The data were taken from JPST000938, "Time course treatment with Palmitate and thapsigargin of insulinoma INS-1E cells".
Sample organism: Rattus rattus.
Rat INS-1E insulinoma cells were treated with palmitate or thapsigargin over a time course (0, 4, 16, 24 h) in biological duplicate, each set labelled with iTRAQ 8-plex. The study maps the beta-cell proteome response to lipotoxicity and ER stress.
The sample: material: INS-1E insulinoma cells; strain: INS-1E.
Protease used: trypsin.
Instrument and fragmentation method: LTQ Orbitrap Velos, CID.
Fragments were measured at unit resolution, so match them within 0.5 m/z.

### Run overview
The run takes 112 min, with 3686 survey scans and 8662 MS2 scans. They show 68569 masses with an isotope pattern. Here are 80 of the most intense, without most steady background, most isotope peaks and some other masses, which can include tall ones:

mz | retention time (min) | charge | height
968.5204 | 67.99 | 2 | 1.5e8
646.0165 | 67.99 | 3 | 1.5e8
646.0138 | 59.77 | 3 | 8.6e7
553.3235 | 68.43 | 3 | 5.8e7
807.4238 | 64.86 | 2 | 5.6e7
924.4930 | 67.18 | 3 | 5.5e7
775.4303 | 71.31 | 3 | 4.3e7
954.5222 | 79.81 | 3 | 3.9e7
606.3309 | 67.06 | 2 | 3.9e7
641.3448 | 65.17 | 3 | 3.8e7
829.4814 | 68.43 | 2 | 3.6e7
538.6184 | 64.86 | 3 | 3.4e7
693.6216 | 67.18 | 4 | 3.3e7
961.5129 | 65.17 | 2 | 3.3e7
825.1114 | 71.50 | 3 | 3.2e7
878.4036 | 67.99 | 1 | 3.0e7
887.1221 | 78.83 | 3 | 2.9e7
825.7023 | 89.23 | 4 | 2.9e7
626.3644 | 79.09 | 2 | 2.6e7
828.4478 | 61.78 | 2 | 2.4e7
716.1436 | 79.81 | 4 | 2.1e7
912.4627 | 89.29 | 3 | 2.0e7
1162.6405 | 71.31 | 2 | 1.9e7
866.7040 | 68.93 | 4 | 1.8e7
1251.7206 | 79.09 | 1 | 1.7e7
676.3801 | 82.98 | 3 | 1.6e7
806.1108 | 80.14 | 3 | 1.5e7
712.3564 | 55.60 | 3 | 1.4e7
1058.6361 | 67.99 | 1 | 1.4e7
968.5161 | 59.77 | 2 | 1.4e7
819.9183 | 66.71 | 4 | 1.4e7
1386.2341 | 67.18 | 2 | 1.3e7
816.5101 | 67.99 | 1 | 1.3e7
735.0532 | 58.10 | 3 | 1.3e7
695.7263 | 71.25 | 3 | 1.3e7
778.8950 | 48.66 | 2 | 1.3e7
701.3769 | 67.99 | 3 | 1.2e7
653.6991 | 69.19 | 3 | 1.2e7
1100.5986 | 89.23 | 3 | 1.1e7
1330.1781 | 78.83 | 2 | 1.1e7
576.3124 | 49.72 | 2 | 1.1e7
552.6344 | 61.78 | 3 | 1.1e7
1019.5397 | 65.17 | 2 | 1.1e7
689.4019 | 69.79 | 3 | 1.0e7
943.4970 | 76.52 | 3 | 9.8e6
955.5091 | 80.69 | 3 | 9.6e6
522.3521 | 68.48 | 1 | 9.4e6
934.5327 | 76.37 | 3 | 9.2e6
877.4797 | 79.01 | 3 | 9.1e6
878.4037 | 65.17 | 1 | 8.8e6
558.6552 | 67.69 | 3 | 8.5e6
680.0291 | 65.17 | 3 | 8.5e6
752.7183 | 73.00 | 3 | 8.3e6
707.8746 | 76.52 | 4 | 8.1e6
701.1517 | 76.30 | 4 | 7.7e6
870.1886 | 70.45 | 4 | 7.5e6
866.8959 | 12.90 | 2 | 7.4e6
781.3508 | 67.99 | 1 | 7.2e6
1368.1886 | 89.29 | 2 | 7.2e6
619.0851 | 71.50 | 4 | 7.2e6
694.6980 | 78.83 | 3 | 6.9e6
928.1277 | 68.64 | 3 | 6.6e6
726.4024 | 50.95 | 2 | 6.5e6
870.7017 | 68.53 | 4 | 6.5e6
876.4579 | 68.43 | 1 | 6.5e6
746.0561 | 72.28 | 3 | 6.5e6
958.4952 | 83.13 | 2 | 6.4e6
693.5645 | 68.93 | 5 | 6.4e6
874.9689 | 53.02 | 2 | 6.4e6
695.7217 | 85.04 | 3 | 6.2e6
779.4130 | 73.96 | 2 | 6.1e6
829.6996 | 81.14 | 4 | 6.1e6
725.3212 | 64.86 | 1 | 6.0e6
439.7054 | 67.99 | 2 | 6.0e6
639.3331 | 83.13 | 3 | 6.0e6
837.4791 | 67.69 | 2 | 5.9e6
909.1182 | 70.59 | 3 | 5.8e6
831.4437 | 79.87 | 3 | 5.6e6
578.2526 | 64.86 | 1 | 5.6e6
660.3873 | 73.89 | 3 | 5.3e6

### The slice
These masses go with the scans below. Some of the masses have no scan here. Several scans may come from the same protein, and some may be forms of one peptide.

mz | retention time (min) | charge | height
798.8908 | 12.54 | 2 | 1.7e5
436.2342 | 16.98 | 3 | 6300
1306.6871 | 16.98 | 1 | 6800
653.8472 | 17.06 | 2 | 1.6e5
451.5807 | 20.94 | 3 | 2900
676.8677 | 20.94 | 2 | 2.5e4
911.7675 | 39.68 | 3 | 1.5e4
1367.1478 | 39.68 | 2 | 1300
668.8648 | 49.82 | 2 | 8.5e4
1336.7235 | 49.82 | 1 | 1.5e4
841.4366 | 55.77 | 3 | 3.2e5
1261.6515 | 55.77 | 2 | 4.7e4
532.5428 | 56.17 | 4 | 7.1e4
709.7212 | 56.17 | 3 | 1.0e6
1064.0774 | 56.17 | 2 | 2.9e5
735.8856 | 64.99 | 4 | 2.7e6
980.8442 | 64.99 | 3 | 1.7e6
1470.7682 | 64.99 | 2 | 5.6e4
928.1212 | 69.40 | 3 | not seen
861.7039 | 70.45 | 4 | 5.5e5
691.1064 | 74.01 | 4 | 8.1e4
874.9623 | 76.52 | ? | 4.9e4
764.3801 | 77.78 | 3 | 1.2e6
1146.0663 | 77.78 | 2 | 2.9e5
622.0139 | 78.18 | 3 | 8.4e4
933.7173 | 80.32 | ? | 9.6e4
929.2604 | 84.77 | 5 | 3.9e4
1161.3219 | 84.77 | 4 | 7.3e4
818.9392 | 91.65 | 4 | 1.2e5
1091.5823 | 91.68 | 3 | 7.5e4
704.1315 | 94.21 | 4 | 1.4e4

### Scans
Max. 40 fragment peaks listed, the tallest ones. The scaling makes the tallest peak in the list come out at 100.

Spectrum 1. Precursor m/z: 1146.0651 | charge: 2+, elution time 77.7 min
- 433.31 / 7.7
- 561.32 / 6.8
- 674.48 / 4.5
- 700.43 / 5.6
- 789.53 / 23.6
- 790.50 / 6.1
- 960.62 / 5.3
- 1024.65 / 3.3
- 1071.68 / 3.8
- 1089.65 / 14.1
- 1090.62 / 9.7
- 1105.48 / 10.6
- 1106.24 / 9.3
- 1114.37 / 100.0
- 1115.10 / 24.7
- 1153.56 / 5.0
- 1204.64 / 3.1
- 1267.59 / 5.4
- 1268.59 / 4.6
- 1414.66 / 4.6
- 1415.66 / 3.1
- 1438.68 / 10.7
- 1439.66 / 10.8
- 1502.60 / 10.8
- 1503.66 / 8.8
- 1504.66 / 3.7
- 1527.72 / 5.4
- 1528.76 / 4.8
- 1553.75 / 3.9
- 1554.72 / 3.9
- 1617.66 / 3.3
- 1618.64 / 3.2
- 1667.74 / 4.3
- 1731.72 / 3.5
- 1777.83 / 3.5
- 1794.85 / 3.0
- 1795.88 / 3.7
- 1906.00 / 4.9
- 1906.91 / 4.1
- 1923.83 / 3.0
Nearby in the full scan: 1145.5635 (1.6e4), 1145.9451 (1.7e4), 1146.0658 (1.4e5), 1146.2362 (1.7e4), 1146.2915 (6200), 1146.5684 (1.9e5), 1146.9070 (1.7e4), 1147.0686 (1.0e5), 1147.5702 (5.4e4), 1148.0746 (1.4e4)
Fragment annotation: 1024.65 y(8); 1153.56 y(9) +E; 1502.60 y(12) +SFD; 1617.66 y(13) +D; 433.31 b(1) +(+304.21)-Q; 561.32 b(2) +Q; 674.48 b(3) +L; 789.53 b(4) +D; 1267.59 b(8); 1414.66 b(9) +F; 1527.72 b(10) +I; 790.50 b(4) M+1; 1503.66 y(12) M+1; 1528.76 b(10) M+1; 1618.64 y(13) M+1
Match: (+304.21)-QQLDSFDEFIQM(+15.99)SVQR
ID confidence: 99%

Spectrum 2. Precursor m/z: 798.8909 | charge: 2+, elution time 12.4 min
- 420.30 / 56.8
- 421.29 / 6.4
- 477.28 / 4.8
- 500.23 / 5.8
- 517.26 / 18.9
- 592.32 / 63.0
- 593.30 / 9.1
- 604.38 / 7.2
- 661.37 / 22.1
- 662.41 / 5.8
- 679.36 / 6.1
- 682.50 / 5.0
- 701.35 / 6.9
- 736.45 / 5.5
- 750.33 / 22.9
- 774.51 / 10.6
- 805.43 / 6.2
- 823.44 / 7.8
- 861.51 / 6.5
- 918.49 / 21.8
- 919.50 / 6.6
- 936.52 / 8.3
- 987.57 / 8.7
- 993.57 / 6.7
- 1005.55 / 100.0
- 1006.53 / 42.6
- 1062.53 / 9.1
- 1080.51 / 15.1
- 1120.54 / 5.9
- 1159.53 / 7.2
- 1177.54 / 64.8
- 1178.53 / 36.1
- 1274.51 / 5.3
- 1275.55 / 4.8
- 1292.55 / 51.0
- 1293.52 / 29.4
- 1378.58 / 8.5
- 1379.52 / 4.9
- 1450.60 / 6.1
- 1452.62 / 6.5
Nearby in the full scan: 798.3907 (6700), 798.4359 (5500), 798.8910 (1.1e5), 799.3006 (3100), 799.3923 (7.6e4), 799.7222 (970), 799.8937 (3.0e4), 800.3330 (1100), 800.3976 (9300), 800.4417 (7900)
Fragment annotation: 517.26 y(5); 604.38 y(6) +S; 774.51 y(8) +LG; 861.51 y(9) +S; 918.49 y(10) +G; 1005.55 y(11) +S; 1120.54 y(12) +D; 1177.54 y(13) +G; 477.28 b(2) +(+304.21)-DG; 592.32 b(3) +D; 679.36 b(4) +S; 736.45 b(5) +G; 823.44 b(6) +S; 936.52 b(7) +L; 993.57 b(8) +G; 1080.51 b(9) +S; 500.23 y(5)-NH3; 987.57 y(11)-H2O; 805.43 b(6)-H2O; 1062.53 b(9)-H2O; 420.30 y(4) or b(1); 661.37 y(7) or b(4)-H2O; 593.30 b(3) M+1; 1006.53 y(11) M+1; 1178.53 y(13) M+1
Match: (+304.21)-DGDSGSLGSPSASR
ID confidence: 99%

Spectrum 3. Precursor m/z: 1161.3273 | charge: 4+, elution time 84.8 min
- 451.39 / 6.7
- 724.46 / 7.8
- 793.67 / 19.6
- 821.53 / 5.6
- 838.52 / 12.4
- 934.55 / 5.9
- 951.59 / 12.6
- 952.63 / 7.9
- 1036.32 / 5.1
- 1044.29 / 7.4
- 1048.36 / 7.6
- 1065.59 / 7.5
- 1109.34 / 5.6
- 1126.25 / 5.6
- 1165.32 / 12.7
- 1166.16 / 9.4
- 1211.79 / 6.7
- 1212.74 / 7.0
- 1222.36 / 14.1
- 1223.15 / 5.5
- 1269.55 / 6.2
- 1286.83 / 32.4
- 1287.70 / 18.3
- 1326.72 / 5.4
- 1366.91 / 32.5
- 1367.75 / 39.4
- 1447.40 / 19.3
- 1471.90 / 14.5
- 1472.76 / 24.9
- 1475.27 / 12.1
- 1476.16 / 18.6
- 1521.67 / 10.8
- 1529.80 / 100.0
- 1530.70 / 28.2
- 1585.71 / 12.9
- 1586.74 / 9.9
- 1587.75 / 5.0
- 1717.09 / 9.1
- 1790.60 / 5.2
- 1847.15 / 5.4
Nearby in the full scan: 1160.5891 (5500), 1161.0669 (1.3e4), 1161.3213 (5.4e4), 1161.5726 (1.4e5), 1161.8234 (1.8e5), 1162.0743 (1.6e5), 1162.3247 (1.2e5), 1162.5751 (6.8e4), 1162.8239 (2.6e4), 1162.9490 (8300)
Fragment annotation: 451.39 y(1) +K(+304.21); 724.46 y(4) +GSE; 838.52 y(5) +N; 951.59 y(6) +I; 1211.79 y(8) +FI; 1585.71 y(12); 793.67 y(12)²⁺; 1036.32 y(16)²⁺; 1472.76 y(23)²⁺; 1326.72 b(9); 1044.29 b(15)²⁺; 1165.32 b(17)²⁺ +EL; 1222.36 b(18)²⁺ +N; 1286.83 b(19)²⁺ +E; 1366.91 b(20)²⁺ +C(+57.02); 821.53 y(5)-NH3; 934.55 y(6)-NH3; 1471.90 b(22)²⁺ or y(11)-NH3; 952.63 y(6) M+1; 1586.74 y(12) M+1
Match: (+304.21)-STYC(+57.02)LLNGLTDRDLC(+57.02)ELNEC(+57.02)PLDPGGYFIINGSEK(+304.21)
ID confidence: 90%

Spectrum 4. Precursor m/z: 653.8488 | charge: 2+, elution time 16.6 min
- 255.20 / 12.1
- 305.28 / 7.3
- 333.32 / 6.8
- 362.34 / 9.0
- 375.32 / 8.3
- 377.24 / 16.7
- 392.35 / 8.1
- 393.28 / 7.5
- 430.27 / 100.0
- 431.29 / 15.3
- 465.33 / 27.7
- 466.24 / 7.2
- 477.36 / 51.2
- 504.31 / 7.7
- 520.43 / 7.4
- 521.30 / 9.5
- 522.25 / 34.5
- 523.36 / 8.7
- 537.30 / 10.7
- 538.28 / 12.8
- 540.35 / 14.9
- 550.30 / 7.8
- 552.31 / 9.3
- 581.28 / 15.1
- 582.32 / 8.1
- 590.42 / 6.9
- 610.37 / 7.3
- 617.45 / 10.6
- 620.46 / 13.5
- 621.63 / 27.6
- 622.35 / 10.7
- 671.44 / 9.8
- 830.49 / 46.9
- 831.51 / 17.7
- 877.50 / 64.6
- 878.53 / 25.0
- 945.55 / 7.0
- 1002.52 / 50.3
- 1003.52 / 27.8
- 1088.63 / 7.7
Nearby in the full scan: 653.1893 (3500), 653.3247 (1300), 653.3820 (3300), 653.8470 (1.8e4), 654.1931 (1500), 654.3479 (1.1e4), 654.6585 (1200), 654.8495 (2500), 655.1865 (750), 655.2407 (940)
Fragment annotation: 430.27 y(4); 830.49 y(8); 945.55 y(9) +D; 362.34 b(1) +(+304.21)-G; 477.36 b(2) +D; 590.42 b(3) +L; 877.50 b(6) +TAD; 255.20 y(2)-NH3; 431.29 y(4) M+1; 831.51 y(8) M+1; 878.53 b(6) M+1
Match: (+304.21)-GDLTADSAPR
ID confidence: 90%

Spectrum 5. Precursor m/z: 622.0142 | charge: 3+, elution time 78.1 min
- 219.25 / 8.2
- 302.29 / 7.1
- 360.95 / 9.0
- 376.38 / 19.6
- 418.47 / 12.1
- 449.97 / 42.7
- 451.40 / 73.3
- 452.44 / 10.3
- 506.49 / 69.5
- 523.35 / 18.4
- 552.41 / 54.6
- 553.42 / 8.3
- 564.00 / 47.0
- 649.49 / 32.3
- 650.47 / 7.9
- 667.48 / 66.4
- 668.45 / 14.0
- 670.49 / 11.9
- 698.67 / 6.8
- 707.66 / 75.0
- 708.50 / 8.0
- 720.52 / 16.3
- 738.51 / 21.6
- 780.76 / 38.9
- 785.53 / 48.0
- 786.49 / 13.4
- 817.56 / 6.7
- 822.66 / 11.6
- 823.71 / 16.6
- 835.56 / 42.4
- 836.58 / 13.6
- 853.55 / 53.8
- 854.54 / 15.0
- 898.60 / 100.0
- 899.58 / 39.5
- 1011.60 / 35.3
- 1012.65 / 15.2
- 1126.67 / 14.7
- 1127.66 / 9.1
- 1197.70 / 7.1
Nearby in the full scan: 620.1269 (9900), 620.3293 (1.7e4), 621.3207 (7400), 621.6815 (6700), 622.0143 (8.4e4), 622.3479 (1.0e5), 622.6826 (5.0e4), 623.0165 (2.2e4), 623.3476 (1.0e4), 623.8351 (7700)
Fragment annotation: 451.40 y(1) +K(+304.21); 552.41 y(2) +T; 667.48 y(3) +D; 738.51 y(4) +A; 853.55 y(5) +D; 376.38 b(1) +(+304.21)-A; 523.35 b(2) +F; 670.49 b(3) +F; 785.53 b(4) +D; 898.60 b(5) +L; 449.97 b(5)²⁺; 1011.60 b(6) +I; 506.49 b(6)²⁺; 1126.67 b(7) +D; 564.00 b(7)²⁺; 1197.70 b(8) +A; 707.66 b(10)²⁺ +DT; 649.49 y(3)-H2O; 720.52 y(4)-H2O; 418.47 y(5)-H2O²⁺; 698.67 b(10)-H2O²⁺; 452.44 y(1) M+1; 553.42 y(2) M+1; 668.45 y(3) M+1; 786.49 b(4) M+1; 854.54 y(5) M+1; 899.58 b(5) M+1; 1012.65 b(6) M+1; 1127.66 b(7) M+1
Match: (+304.21)-AFFDLIDADTK(+304.21)
ID confidence: 99%

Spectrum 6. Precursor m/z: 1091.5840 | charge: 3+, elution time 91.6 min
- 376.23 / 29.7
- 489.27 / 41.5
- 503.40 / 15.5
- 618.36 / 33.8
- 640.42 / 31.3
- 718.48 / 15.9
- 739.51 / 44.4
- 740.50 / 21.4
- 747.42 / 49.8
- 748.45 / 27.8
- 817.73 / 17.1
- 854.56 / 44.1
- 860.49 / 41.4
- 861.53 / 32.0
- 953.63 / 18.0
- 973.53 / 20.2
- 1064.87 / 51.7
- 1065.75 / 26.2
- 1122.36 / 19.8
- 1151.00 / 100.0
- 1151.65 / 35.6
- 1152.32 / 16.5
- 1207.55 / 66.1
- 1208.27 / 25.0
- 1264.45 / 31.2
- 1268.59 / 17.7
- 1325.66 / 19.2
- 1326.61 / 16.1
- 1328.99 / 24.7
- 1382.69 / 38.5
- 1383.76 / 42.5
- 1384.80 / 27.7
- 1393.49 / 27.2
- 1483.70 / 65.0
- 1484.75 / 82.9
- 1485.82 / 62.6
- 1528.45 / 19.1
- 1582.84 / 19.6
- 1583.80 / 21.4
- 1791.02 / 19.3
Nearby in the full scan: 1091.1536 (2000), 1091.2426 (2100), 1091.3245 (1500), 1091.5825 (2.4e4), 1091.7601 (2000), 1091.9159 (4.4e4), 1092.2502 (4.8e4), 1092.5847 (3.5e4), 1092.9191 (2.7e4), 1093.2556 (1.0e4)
Fragment annotation: 503.40 y(5); 640.42 y(6) +H; 739.51 y(7) +V; 854.56 y(8) +D; 953.63 y(9) +V; 1268.59 y(12) +GEE; 1325.66 y(13) +G; 1382.69 y(14) +G; 1483.70 y(15) +T; 1582.84 y(16) +V; 1064.87 y(18)²⁺ +K(+304.21)L; 1122.36 y(19)²⁺ +D; 1151.00 y(20)²⁺ +G; 1207.55 y(21)²⁺ +L; 376.23 b(3) +(+42.01)-SVF; 489.27 b(4) +L; 618.36 b(5) +E; 747.42 b(6) +E; 860.49 b(7) +L; 973.53 b(8) +L; 1383.76 y(24)-H2O²⁺; 1151.65 b(19)-H2O²⁺; 740.50 y(7) M+1; 748.45 b(6) M+1; 1326.61 y(13) M+1; 1583.80 y(16) M+1
Match: (+42.01)-SVFLEELLGDK(+304.21)LVTGGGEEVDVHSLGAR
ID confidence: 99%

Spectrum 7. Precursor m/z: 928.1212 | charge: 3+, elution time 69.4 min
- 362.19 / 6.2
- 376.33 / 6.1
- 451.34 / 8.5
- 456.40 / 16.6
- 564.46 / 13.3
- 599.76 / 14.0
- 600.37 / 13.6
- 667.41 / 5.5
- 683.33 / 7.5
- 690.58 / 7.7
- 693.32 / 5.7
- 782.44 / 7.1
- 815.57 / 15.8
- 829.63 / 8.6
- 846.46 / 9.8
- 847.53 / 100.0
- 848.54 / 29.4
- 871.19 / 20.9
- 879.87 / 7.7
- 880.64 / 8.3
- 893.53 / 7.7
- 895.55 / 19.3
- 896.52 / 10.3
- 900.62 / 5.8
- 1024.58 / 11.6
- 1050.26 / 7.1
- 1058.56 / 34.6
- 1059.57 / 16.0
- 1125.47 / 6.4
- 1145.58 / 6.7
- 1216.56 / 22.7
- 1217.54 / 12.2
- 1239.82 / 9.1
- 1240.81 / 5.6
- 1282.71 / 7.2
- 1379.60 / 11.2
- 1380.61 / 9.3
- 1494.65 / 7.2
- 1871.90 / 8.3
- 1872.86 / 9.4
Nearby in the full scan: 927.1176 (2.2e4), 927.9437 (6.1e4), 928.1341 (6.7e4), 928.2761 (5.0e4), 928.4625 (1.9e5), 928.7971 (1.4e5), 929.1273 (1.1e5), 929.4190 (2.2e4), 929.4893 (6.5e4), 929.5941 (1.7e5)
Fragment annotation: 451.34 y(1) +K(+304.21); 456.40 y(5)²⁺; 1024.58 y(6) +I; 376.33 b(1) +(+304.21)-A; 667.41 b(4) +AGY; 782.44 b(5) +D; 895.55 b(6) +L; 1145.58 b(8) +YS; 1216.56 b(9) +A; 1379.60 b(10) +Y; 690.58 b(10)²⁺; 1494.65 b(11) +D; 829.63 b(12)²⁺ +Y; 879.87 b(13)²⁺ +T; 1871.90 b(14) +I; 893.53 y(5)-H2O; 693.32 y(9)-H2O²⁺; 599.76 b(9)-H2O²⁺; 871.19 b(13)-H2O²⁺; 1058.56 b(7) or y(15)²⁺; 896.52 b(6) M+1; 1217.54 b(9) M+1; 1380.61 b(10) M+1; 1872.86 b(14) M+1
Match: (+304.21)-AAGYDLYSAYDYTIPSM(+15.99)EK(+304.21)
ID confidence: 90%

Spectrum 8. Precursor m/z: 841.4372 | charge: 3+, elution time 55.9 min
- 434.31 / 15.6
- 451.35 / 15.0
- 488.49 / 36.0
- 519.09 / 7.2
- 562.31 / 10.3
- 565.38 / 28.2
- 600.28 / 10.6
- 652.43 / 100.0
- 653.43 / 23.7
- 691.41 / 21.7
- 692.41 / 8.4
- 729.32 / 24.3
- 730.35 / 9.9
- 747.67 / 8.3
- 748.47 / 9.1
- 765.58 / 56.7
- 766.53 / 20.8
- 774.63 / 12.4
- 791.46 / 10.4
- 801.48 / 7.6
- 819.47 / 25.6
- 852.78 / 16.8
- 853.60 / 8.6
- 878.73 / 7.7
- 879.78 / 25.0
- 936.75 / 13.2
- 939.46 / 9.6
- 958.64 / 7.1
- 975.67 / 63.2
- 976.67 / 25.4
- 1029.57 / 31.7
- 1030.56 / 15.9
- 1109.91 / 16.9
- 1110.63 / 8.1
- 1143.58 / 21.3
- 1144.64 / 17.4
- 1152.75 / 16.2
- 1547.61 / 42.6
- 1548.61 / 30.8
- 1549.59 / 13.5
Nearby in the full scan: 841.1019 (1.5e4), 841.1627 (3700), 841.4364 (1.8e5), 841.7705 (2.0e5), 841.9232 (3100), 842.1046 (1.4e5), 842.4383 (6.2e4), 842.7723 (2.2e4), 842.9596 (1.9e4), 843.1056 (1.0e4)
Fragment annotation: 451.35 y(1) +K(+304.21); 565.38 y(2) +N; 652.43 y(3) +S; 765.58 y(4) +L; 878.73 y(5) +I; 975.67 y(6) +P; 488.49 y(6)²⁺; 747.67 y(10)²⁺; 852.78 y(12)²⁺ +PL; 434.31 b(1) +(+304.21)-E; 562.31 b(2) +Q; 691.41 b(3) +E; 819.47 b(4) +Q; 1029.57 b(6) +PL; 1143.58 b(7) +N; 1547.61 b(10) +C(+57.02)DE; 774.63 b(10)²⁺; 879.78 b(12)²⁺ +PI; 748.47 y(4)-NH3; 958.64 y(6)-NH3; 801.48 b(4)-H2O; 791.46 a(4); 653.43 y(3) M+1; 692.41 b(3) M+1; 766.53 y(4) M+1; 976.67 y(6) M+1; 1030.56 b(6) M+1; 1144.64 b(7) M+1; 1548.61 b(10) M+1
Match: (+304.21)-EQEQPLNC(+57.02)DEPILSNK(+304.21)
ID confidence: 99%

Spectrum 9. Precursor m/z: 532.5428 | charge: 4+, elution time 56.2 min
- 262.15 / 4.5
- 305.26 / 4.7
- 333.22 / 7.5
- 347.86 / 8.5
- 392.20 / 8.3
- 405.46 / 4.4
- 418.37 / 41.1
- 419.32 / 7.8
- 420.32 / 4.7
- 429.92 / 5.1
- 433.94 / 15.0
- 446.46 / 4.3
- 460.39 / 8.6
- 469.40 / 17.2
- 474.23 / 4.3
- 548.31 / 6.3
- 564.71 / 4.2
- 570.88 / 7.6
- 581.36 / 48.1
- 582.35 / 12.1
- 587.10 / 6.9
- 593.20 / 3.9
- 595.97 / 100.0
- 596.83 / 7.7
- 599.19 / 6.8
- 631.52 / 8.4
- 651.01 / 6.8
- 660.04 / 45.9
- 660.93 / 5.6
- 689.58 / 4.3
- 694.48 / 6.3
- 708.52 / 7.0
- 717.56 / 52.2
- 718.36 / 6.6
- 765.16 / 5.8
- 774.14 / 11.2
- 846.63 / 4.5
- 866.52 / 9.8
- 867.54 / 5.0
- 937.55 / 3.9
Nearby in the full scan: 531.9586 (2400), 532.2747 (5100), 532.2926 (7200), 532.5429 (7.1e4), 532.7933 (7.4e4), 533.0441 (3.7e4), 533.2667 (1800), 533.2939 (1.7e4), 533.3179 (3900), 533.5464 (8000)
Fragment annotation: 262.15 y(2) +QD; 333.22 y(3) +A; 595.97 y(8)²⁺; 631.52 y(9)²⁺ +A; 660.04 y(10)²⁺ +G; 717.56 y(11)²⁺ +D; 774.14 y(12)²⁺ +L; 418.37 b(1) +(+304.21)-I; 581.36 b(2) +Y; 694.48 b(3) +L; 347.86 b(3)²⁺; 866.52 b(5) +DG; 433.94 b(5)²⁺; 937.55 b(6) +A; 469.40 b(6)²⁺; 419.32 b(1) M+1; 582.35 b(2) M+1; 867.54 b(5) M+1
Match: (+304.21)-IYLDGAPNK(+304.21)DVAQD
ID confidence: 99%

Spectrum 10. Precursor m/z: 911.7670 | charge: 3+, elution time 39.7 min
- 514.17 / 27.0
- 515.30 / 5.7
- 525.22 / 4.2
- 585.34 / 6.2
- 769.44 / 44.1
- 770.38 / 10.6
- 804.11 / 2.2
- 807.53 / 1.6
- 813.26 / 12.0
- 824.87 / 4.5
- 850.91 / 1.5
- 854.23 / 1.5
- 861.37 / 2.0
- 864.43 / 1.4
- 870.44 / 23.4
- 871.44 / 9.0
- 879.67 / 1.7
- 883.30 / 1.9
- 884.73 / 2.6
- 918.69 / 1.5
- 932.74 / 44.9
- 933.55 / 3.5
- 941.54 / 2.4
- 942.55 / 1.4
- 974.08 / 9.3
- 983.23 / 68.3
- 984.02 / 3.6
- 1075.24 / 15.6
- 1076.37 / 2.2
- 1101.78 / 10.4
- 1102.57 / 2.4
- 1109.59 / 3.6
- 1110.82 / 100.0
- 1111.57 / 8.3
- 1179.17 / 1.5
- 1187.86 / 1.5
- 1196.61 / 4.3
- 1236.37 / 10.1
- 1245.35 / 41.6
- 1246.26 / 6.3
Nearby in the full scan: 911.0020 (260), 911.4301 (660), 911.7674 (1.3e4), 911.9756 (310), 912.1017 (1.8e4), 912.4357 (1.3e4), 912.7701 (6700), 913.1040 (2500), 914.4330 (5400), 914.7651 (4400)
Fragment annotation: 514.17 y(5); 585.34 y(6) +A; 769.44 y(8) +PS; 870.44 y(9) +T; 941.54 y(10) +A; 1109.59 y(12) +PA; 1196.61 y(13) +S; 813.26 b(12)²⁺; 932.74 b(15)²⁺ +PAA; 983.23 b(16)²⁺ +T; 1075.24 b(18)²⁺ +PS; 1110.82 b(19)²⁺ +A; 1245.35 b(22)²⁺ +PGD; 804.11 b(12)-H2O²⁺; 974.08 b(16)-H2O²⁺; 1101.78 b(19)-H2O²⁺; 1236.37 b(22)-H2O²⁺; 515.30 y(5) M+1; 770.38 y(8) M+1; 871.44 y(9) M+1; 942.55 y(10) M+1
Match: (+304.21)-YQEGPQRGTSESPAATPSAPGDPE
ID confidence: 90%

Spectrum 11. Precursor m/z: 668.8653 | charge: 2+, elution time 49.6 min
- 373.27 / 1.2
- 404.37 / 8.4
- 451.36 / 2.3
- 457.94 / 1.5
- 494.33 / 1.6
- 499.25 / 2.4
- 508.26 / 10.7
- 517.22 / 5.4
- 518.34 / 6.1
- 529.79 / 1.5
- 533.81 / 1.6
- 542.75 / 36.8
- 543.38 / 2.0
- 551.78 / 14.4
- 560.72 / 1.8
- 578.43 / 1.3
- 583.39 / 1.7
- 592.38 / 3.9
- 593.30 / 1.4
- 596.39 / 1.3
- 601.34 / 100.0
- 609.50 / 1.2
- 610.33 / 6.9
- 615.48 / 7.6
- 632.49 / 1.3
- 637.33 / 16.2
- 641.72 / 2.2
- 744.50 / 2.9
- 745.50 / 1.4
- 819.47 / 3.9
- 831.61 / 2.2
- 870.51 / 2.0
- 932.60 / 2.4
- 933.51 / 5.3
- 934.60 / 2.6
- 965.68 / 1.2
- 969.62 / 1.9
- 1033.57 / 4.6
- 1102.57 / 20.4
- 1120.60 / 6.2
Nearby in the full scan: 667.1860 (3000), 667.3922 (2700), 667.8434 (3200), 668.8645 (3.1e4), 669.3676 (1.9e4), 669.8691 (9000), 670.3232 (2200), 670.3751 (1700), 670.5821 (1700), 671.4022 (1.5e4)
Fragment annotation: 819.47 y(8); 933.51 y(9) +N; 404.37 b(1) +(+304.21)-V; 518.34 b(2) +N; 615.48 b(3) +P; 744.50 b(4) +E; 831.61 b(5) +S; 932.60 b(6) +T; 1033.57 b(7) +T; 1120.60 b(8) +S; 1102.57 b(8)-H2O; 745.50 b(4) M+1; 934.60 y(9) M+1
Match: (+304.21)-VNPESTTSVV
ID confidence: 99%

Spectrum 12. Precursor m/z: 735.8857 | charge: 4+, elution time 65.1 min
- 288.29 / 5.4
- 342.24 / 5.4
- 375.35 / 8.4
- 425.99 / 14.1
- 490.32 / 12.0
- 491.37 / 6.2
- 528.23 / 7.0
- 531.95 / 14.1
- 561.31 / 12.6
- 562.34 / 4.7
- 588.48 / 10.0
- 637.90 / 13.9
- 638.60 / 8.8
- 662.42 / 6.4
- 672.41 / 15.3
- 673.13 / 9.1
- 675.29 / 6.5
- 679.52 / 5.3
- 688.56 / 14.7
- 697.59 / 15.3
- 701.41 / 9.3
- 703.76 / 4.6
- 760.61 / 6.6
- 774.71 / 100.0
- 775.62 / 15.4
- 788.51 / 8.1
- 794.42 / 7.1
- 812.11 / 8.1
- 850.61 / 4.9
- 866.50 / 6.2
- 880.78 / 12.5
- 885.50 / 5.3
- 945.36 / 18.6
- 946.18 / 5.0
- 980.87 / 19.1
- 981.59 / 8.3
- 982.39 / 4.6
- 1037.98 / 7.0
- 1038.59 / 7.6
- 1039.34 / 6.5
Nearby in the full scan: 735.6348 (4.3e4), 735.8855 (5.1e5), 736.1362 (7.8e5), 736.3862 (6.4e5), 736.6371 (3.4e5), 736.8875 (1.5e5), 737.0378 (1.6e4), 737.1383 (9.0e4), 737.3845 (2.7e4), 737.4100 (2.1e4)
Fragment annotation: 288.29 y(2) +LR; 375.35 y(3) +S; 490.32 y(4) +D; 561.31 y(5) +A; 662.42 y(6) +T; 866.50 y(8) +M(+15.99)G; 981.59 y(9) +D; 697.59 y(13)²⁺; 850.61 b(2) +(+304.21)-LK(+304.21); 425.99 b(2)²⁺; 531.95 b(4)²⁺ +PD; 588.48 b(5)²⁺ +I; 637.90 b(6)²⁺ +V; 774.71 b(8)²⁺ +C(+57.02)I; 880.78 b(10)²⁺ +PD; 945.36 b(11)²⁺ +E; 980.87 b(12)²⁺ +A; 701.41 y(7)-H2O; 688.56 y(13)-H2O²⁺; 562.34 y(5) M+1; 982.39 y(9) M+1
Match: (+304.21)-LK(+304.21)PDIVC(+57.02)IPDEADM(+15.99)GTADSLR
ID confidence: 99%

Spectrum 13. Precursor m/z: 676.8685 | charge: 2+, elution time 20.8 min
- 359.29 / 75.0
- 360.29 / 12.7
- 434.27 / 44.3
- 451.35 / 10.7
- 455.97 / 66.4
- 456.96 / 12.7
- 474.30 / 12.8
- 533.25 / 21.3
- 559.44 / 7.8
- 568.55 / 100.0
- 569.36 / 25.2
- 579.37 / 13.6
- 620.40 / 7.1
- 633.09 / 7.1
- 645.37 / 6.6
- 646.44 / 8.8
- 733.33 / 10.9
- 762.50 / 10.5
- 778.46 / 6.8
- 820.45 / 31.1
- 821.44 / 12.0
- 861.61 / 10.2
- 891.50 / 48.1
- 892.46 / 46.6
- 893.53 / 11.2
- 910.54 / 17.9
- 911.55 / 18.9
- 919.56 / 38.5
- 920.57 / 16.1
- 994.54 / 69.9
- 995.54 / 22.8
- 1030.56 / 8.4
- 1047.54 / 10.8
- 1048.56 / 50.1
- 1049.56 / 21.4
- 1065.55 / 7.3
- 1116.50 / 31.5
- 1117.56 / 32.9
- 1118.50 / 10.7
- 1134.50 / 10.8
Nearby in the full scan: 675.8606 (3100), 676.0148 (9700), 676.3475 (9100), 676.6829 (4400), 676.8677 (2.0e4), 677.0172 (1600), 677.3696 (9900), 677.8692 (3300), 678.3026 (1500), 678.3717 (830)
Fragment annotation: 359.29 y(3) +ALR; 474.30 y(4) +N(+0.98); 646.44 y(6) +AT; 733.33 y(7) +S; 820.45 y(8) +S; 919.56 y(9) +V; 434.27 b(1) +(+304.21)-E; 533.25 b(2) +V; 620.40 b(3) +S; 778.46 b(5) +SA; 994.54 b(7) +TN(+0.98); 1065.55 b(8) +A; 451.35 y(9)-H2O²⁺; 1047.54 b(8)-H2O; 1048.56 b(8)-NH3; 360.29 y(3) M+1; 821.44 y(8) M+1; 920.57 y(9) M+1; 995.54 b(7) M+1; 1049.56 b(8)-NH3 M+1
Match: (+304.21)-EVSSATN(+0.98)ALR
ID confidence: 99%

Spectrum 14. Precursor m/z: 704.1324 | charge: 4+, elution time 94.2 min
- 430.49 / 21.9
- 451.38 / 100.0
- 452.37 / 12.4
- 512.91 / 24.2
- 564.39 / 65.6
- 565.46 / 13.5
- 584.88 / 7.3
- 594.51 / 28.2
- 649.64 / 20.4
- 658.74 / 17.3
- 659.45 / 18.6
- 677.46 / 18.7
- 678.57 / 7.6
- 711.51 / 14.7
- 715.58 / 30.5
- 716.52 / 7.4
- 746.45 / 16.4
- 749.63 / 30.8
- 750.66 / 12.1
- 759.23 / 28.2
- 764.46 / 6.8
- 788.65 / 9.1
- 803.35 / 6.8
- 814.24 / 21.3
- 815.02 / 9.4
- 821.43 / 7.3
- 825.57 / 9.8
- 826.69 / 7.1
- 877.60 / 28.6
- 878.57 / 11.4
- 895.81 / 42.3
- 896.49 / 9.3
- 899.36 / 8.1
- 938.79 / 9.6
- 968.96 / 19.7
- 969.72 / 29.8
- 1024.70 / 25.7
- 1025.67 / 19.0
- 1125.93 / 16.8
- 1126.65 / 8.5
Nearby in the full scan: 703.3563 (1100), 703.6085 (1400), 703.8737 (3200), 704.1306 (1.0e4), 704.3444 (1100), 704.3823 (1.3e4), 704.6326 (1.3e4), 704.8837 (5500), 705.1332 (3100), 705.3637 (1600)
Fragment annotation: 451.38 y(1) +K(+304.21); 711.51 y(3) +FI; 825.57 y(4) +N; 584.88 y(7)²⁺ +N(+0.98)DL; 749.63 y(10)²⁺ +LSE; 814.24 y(11)²⁺ +E; 895.81 y(12)²⁺ +Y; 968.96 y(13)²⁺ +F; 677.46 b(4); 764.46 b(5) +S; 877.60 b(6) +L; 1024.70 b(7) +F; 594.51 b(8)²⁺ +Y; 715.58 b(10)²⁺ +EL; 759.23 b(11)²⁺ +S; 746.45 b(5)-H2O; 564.39 b(3) or y(2); 938.79 y(5) or b(14)²⁺; 1125.93 y(16)²⁺ or b(17)²⁺; 452.37 y(1) M+1; 678.57 b(4) M+1; 878.57 b(6) M+1
Match: (+304.21)-STAISLFYELSEN(+0.98)DLNFIK(+304.21)
ID confidence: 70%
Next best: (+304.21)-STAISLFYELSENDLN(+0.98)FIK(+304.21) (confidence 20%)

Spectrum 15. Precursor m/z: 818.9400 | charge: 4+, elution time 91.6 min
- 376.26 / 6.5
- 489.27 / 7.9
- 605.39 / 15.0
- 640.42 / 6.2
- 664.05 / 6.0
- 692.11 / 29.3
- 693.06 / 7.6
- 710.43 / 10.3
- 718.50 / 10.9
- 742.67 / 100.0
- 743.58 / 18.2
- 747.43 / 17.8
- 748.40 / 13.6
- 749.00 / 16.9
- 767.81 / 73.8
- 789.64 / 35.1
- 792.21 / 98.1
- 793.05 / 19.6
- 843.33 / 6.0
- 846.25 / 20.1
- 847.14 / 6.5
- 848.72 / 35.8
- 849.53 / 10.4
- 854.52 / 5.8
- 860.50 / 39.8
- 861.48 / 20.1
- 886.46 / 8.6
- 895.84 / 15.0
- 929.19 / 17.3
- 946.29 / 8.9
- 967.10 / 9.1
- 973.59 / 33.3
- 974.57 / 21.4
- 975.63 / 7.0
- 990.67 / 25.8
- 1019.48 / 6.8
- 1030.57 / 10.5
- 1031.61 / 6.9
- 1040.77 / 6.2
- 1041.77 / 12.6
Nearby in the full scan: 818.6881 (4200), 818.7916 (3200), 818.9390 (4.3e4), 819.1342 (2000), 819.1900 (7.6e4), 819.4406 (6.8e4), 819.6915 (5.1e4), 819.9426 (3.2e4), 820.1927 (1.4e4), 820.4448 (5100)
Same neutral mass as scan 6, in a different charge state and at about the same time. Shared peaks include that scan's b(3), b(4), b(6), b(7), b(8), y(6) and y(8).
Fragment annotation: 640.42 y(6); 854.52 y(8) +DV; 692.11 y(14)²⁺; 742.67 y(15)²⁺ +T; 792.21 y(16)²⁺ +V; 848.72 y(17)²⁺ +L; 710.43 y(18)³⁺ +K(+304.21); 767.81 y(20)³⁺ +GD; 929.19 y(24)³⁺; 376.26 b(3) +(+42.01)-SVF; 489.27 b(4) +L; 747.43 b(6) +EE; 860.50 b(7) +L; 973.59 b(8) +L; 1030.57 b(9) +G; 789.64 b(11)²⁺ +DK(+304.21); 846.25 b(12)²⁺ +L; 895.84 b(13)²⁺ +V; 946.29 b(14)²⁺ +T; 861.48 b(7) M+1
Match: (+42.01)-SVFLEELLGDK(+304.21)LVTGGGEEVDVHSLGAR
ID confidence: 99%

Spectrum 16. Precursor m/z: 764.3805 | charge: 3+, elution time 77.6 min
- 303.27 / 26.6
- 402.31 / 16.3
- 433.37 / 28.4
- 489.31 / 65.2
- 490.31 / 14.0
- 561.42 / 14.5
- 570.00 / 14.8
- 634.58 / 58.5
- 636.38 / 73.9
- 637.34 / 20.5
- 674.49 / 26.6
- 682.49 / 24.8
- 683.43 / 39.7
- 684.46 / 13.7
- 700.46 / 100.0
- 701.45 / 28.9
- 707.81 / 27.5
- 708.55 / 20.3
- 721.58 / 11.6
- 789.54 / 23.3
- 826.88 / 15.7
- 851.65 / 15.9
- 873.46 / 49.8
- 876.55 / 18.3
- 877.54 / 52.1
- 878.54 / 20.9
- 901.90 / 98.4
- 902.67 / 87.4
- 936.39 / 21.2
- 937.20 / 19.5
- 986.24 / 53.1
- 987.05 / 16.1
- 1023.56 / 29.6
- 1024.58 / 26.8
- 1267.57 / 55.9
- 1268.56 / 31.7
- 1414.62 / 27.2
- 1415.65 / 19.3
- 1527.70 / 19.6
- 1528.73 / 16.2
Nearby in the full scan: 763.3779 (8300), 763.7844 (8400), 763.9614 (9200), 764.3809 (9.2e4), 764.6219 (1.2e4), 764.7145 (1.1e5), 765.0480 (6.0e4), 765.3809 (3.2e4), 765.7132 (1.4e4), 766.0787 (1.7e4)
The same neutral mass as scan 1, in a different charge state and at about the same time. The peaks in common include scan 1's b(1), b(2), b(3), b(4), b(8), b(9) and b(10).
Fragment annotation: 303.27 y(2) +QR; 402.31 y(3) +V; 489.31 y(4) +S; 636.38 y(5) +M(+15.99); 877.54 y(7) +IQ; 708.55 y(11)²⁺; 433.37 b(1) +(+304.21)-Q; 561.42 b(2) +Q; 674.49 b(3) +L; 789.54 b(4) +D; 876.55 b(5) +S; 1023.56 b(6) +F; 570.00 b(7)²⁺ +D; 1267.57 b(8) +E; 634.58 b(8)²⁺; 1414.62 b(9) +F; 707.81 b(9)²⁺; 1527.70 b(10) +I; 901.90 b(12)²⁺ +QM(+15.99); 986.24 b(14)-H2O²⁺; 490.31 y(4) M+1; 637.34 y(5) M+1; 878.54 y(7) M+1; 1528.73 b(10) M+1
Match: (+304.21)-QQLDSFDEFIQM(+15.99)SVQR
ID confidence: 99%

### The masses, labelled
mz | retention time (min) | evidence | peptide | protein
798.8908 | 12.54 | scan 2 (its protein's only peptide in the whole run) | (+304.21)-DGDSGSLGSPSASR | Smpd3 (rests on one peptide)
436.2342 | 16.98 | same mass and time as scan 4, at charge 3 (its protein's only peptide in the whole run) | (+304.21)-GDLTADSAPR | Camlg (rests on one peptide)
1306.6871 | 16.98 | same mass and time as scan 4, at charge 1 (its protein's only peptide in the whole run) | (+304.21)-GDLTADSAPR | Camlg (rests on one peptide)
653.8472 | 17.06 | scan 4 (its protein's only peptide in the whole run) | (+304.21)-GDLTADSAPR | Camlg (rests on one peptide)
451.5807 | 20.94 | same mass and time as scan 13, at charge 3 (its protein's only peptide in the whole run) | (+304.21)-EVSSATN(+0.98)ALR | Snrpa (rests on one peptide)
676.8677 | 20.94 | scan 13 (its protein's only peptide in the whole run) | (+304.21)-EVSSATN(+0.98)ALR | Snrpa (rests on one peptide)
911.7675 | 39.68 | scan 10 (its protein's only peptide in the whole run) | (+304.21)-YQEGPQRGTSESPAATPSAPGDPE | Ccdc92b (rests on one peptide)
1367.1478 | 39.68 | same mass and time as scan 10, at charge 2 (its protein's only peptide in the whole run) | (+304.21)-YQEGPQRGTSESPAATPSAPGDPE | Ccdc92b (rests on one peptide)
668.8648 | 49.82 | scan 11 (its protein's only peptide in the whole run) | (+304.21)-VNPESTTSVV | Exoc8 (rests on one peptide)
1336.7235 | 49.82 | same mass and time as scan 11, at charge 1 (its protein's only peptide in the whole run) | (+304.21)-VNPESTTSVV | Exoc8 (rests on one peptide)
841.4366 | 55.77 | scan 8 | (+304.21)-EQEQPLNC(+57.02)DEPILSNK(+304.21) | Pebp1
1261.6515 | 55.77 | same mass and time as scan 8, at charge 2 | (+304.21)-EQEQPLNC(+57.02)DEPILSNK(+304.21) | Pebp1
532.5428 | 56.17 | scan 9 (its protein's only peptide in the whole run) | (+304.21)-IYLDGAPNK(+304.21)DVAQD | Usp47 (rests on one peptide)
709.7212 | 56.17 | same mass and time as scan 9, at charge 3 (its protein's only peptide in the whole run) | (+304.21)-IYLDGAPNK(+304.21)DVAQD | Usp47 (rests on one peptide)
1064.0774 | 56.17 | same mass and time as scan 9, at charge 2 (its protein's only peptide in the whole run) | (+304.21)-IYLDGAPNK(+304.21)DVAQD | Usp47 (rests on one peptide)
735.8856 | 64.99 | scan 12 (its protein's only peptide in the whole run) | (+304.21)-LK(+304.21)PDIVC(+57.02)IPDEADM(+15.99)GTADSLR | Eif2b3 (rests on one peptide)
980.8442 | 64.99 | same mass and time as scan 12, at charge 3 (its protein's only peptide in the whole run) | (+304.21)-LK(+304.21)PDIVC(+57.02)IPDEADM(+15.99)GTADSLR | Eif2b3 (rests on one peptide)
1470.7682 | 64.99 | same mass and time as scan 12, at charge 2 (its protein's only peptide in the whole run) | (+304.21)-LK(+304.21)PDIVC(+57.02)IPDEADM(+15.99)GTADSLR | Eif2b3 (rests on one peptide)
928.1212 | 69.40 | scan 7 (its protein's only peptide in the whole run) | (+304.21)-AAGYDLYSAYDYTIPSM(+15.99)EK(+304.21) | Dut (rests on one peptide)
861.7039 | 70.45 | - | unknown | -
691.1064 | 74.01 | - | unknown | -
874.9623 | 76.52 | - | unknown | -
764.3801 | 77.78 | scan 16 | (+304.21)-QQLDSFDEFIQM(+15.99)SVQR | Polr2b
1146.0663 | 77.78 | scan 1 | (+304.21)-QQLDSFDEFIQM(+15.99)SVQR | Polr2b
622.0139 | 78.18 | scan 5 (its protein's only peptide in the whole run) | (+304.21)-AFFDLIDADTK(+304.21) | Pgap1 (rests on one peptide)
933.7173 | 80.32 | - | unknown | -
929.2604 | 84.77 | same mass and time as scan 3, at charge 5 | (+304.21)-STYC(+57.02)LLNGLTDRDLC(+57.02)ELNEC(+57.02)PLDPGGYFIINGSEK(+304.21) | Polr2b
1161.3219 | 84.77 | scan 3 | (+304.21)-STYC(+57.02)LLNGLTDRDLC(+57.02)ELNEC(+57.02)PLDPGGYFIINGSEK(+304.21) | Polr2b
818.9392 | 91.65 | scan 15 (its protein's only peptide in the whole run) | (+42.01)-SVFLEELLGDK(+304.21)LVTGGGEEVDVHSLGAR | Nxn (rests on one peptide)
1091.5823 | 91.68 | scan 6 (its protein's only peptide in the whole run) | (+42.01)-SVFLEELLGDK(+304.21)LVTGGGEEVDVHSLGAR | Nxn (rests on one peptide)
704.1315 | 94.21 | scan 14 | (+304.21)-STAISLFYELSEN(+0.98)DLNFIK(+304.21) (site uncertain) | Eef2

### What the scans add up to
- Scans 1, 3 and 16: 2 peptides of DNA-directed RNA polymerase subunit beta (Polr2b, A6JCV0, Rattus norvegicus). These scans cover residues 42-57 and 158-192 of its 1174 residues.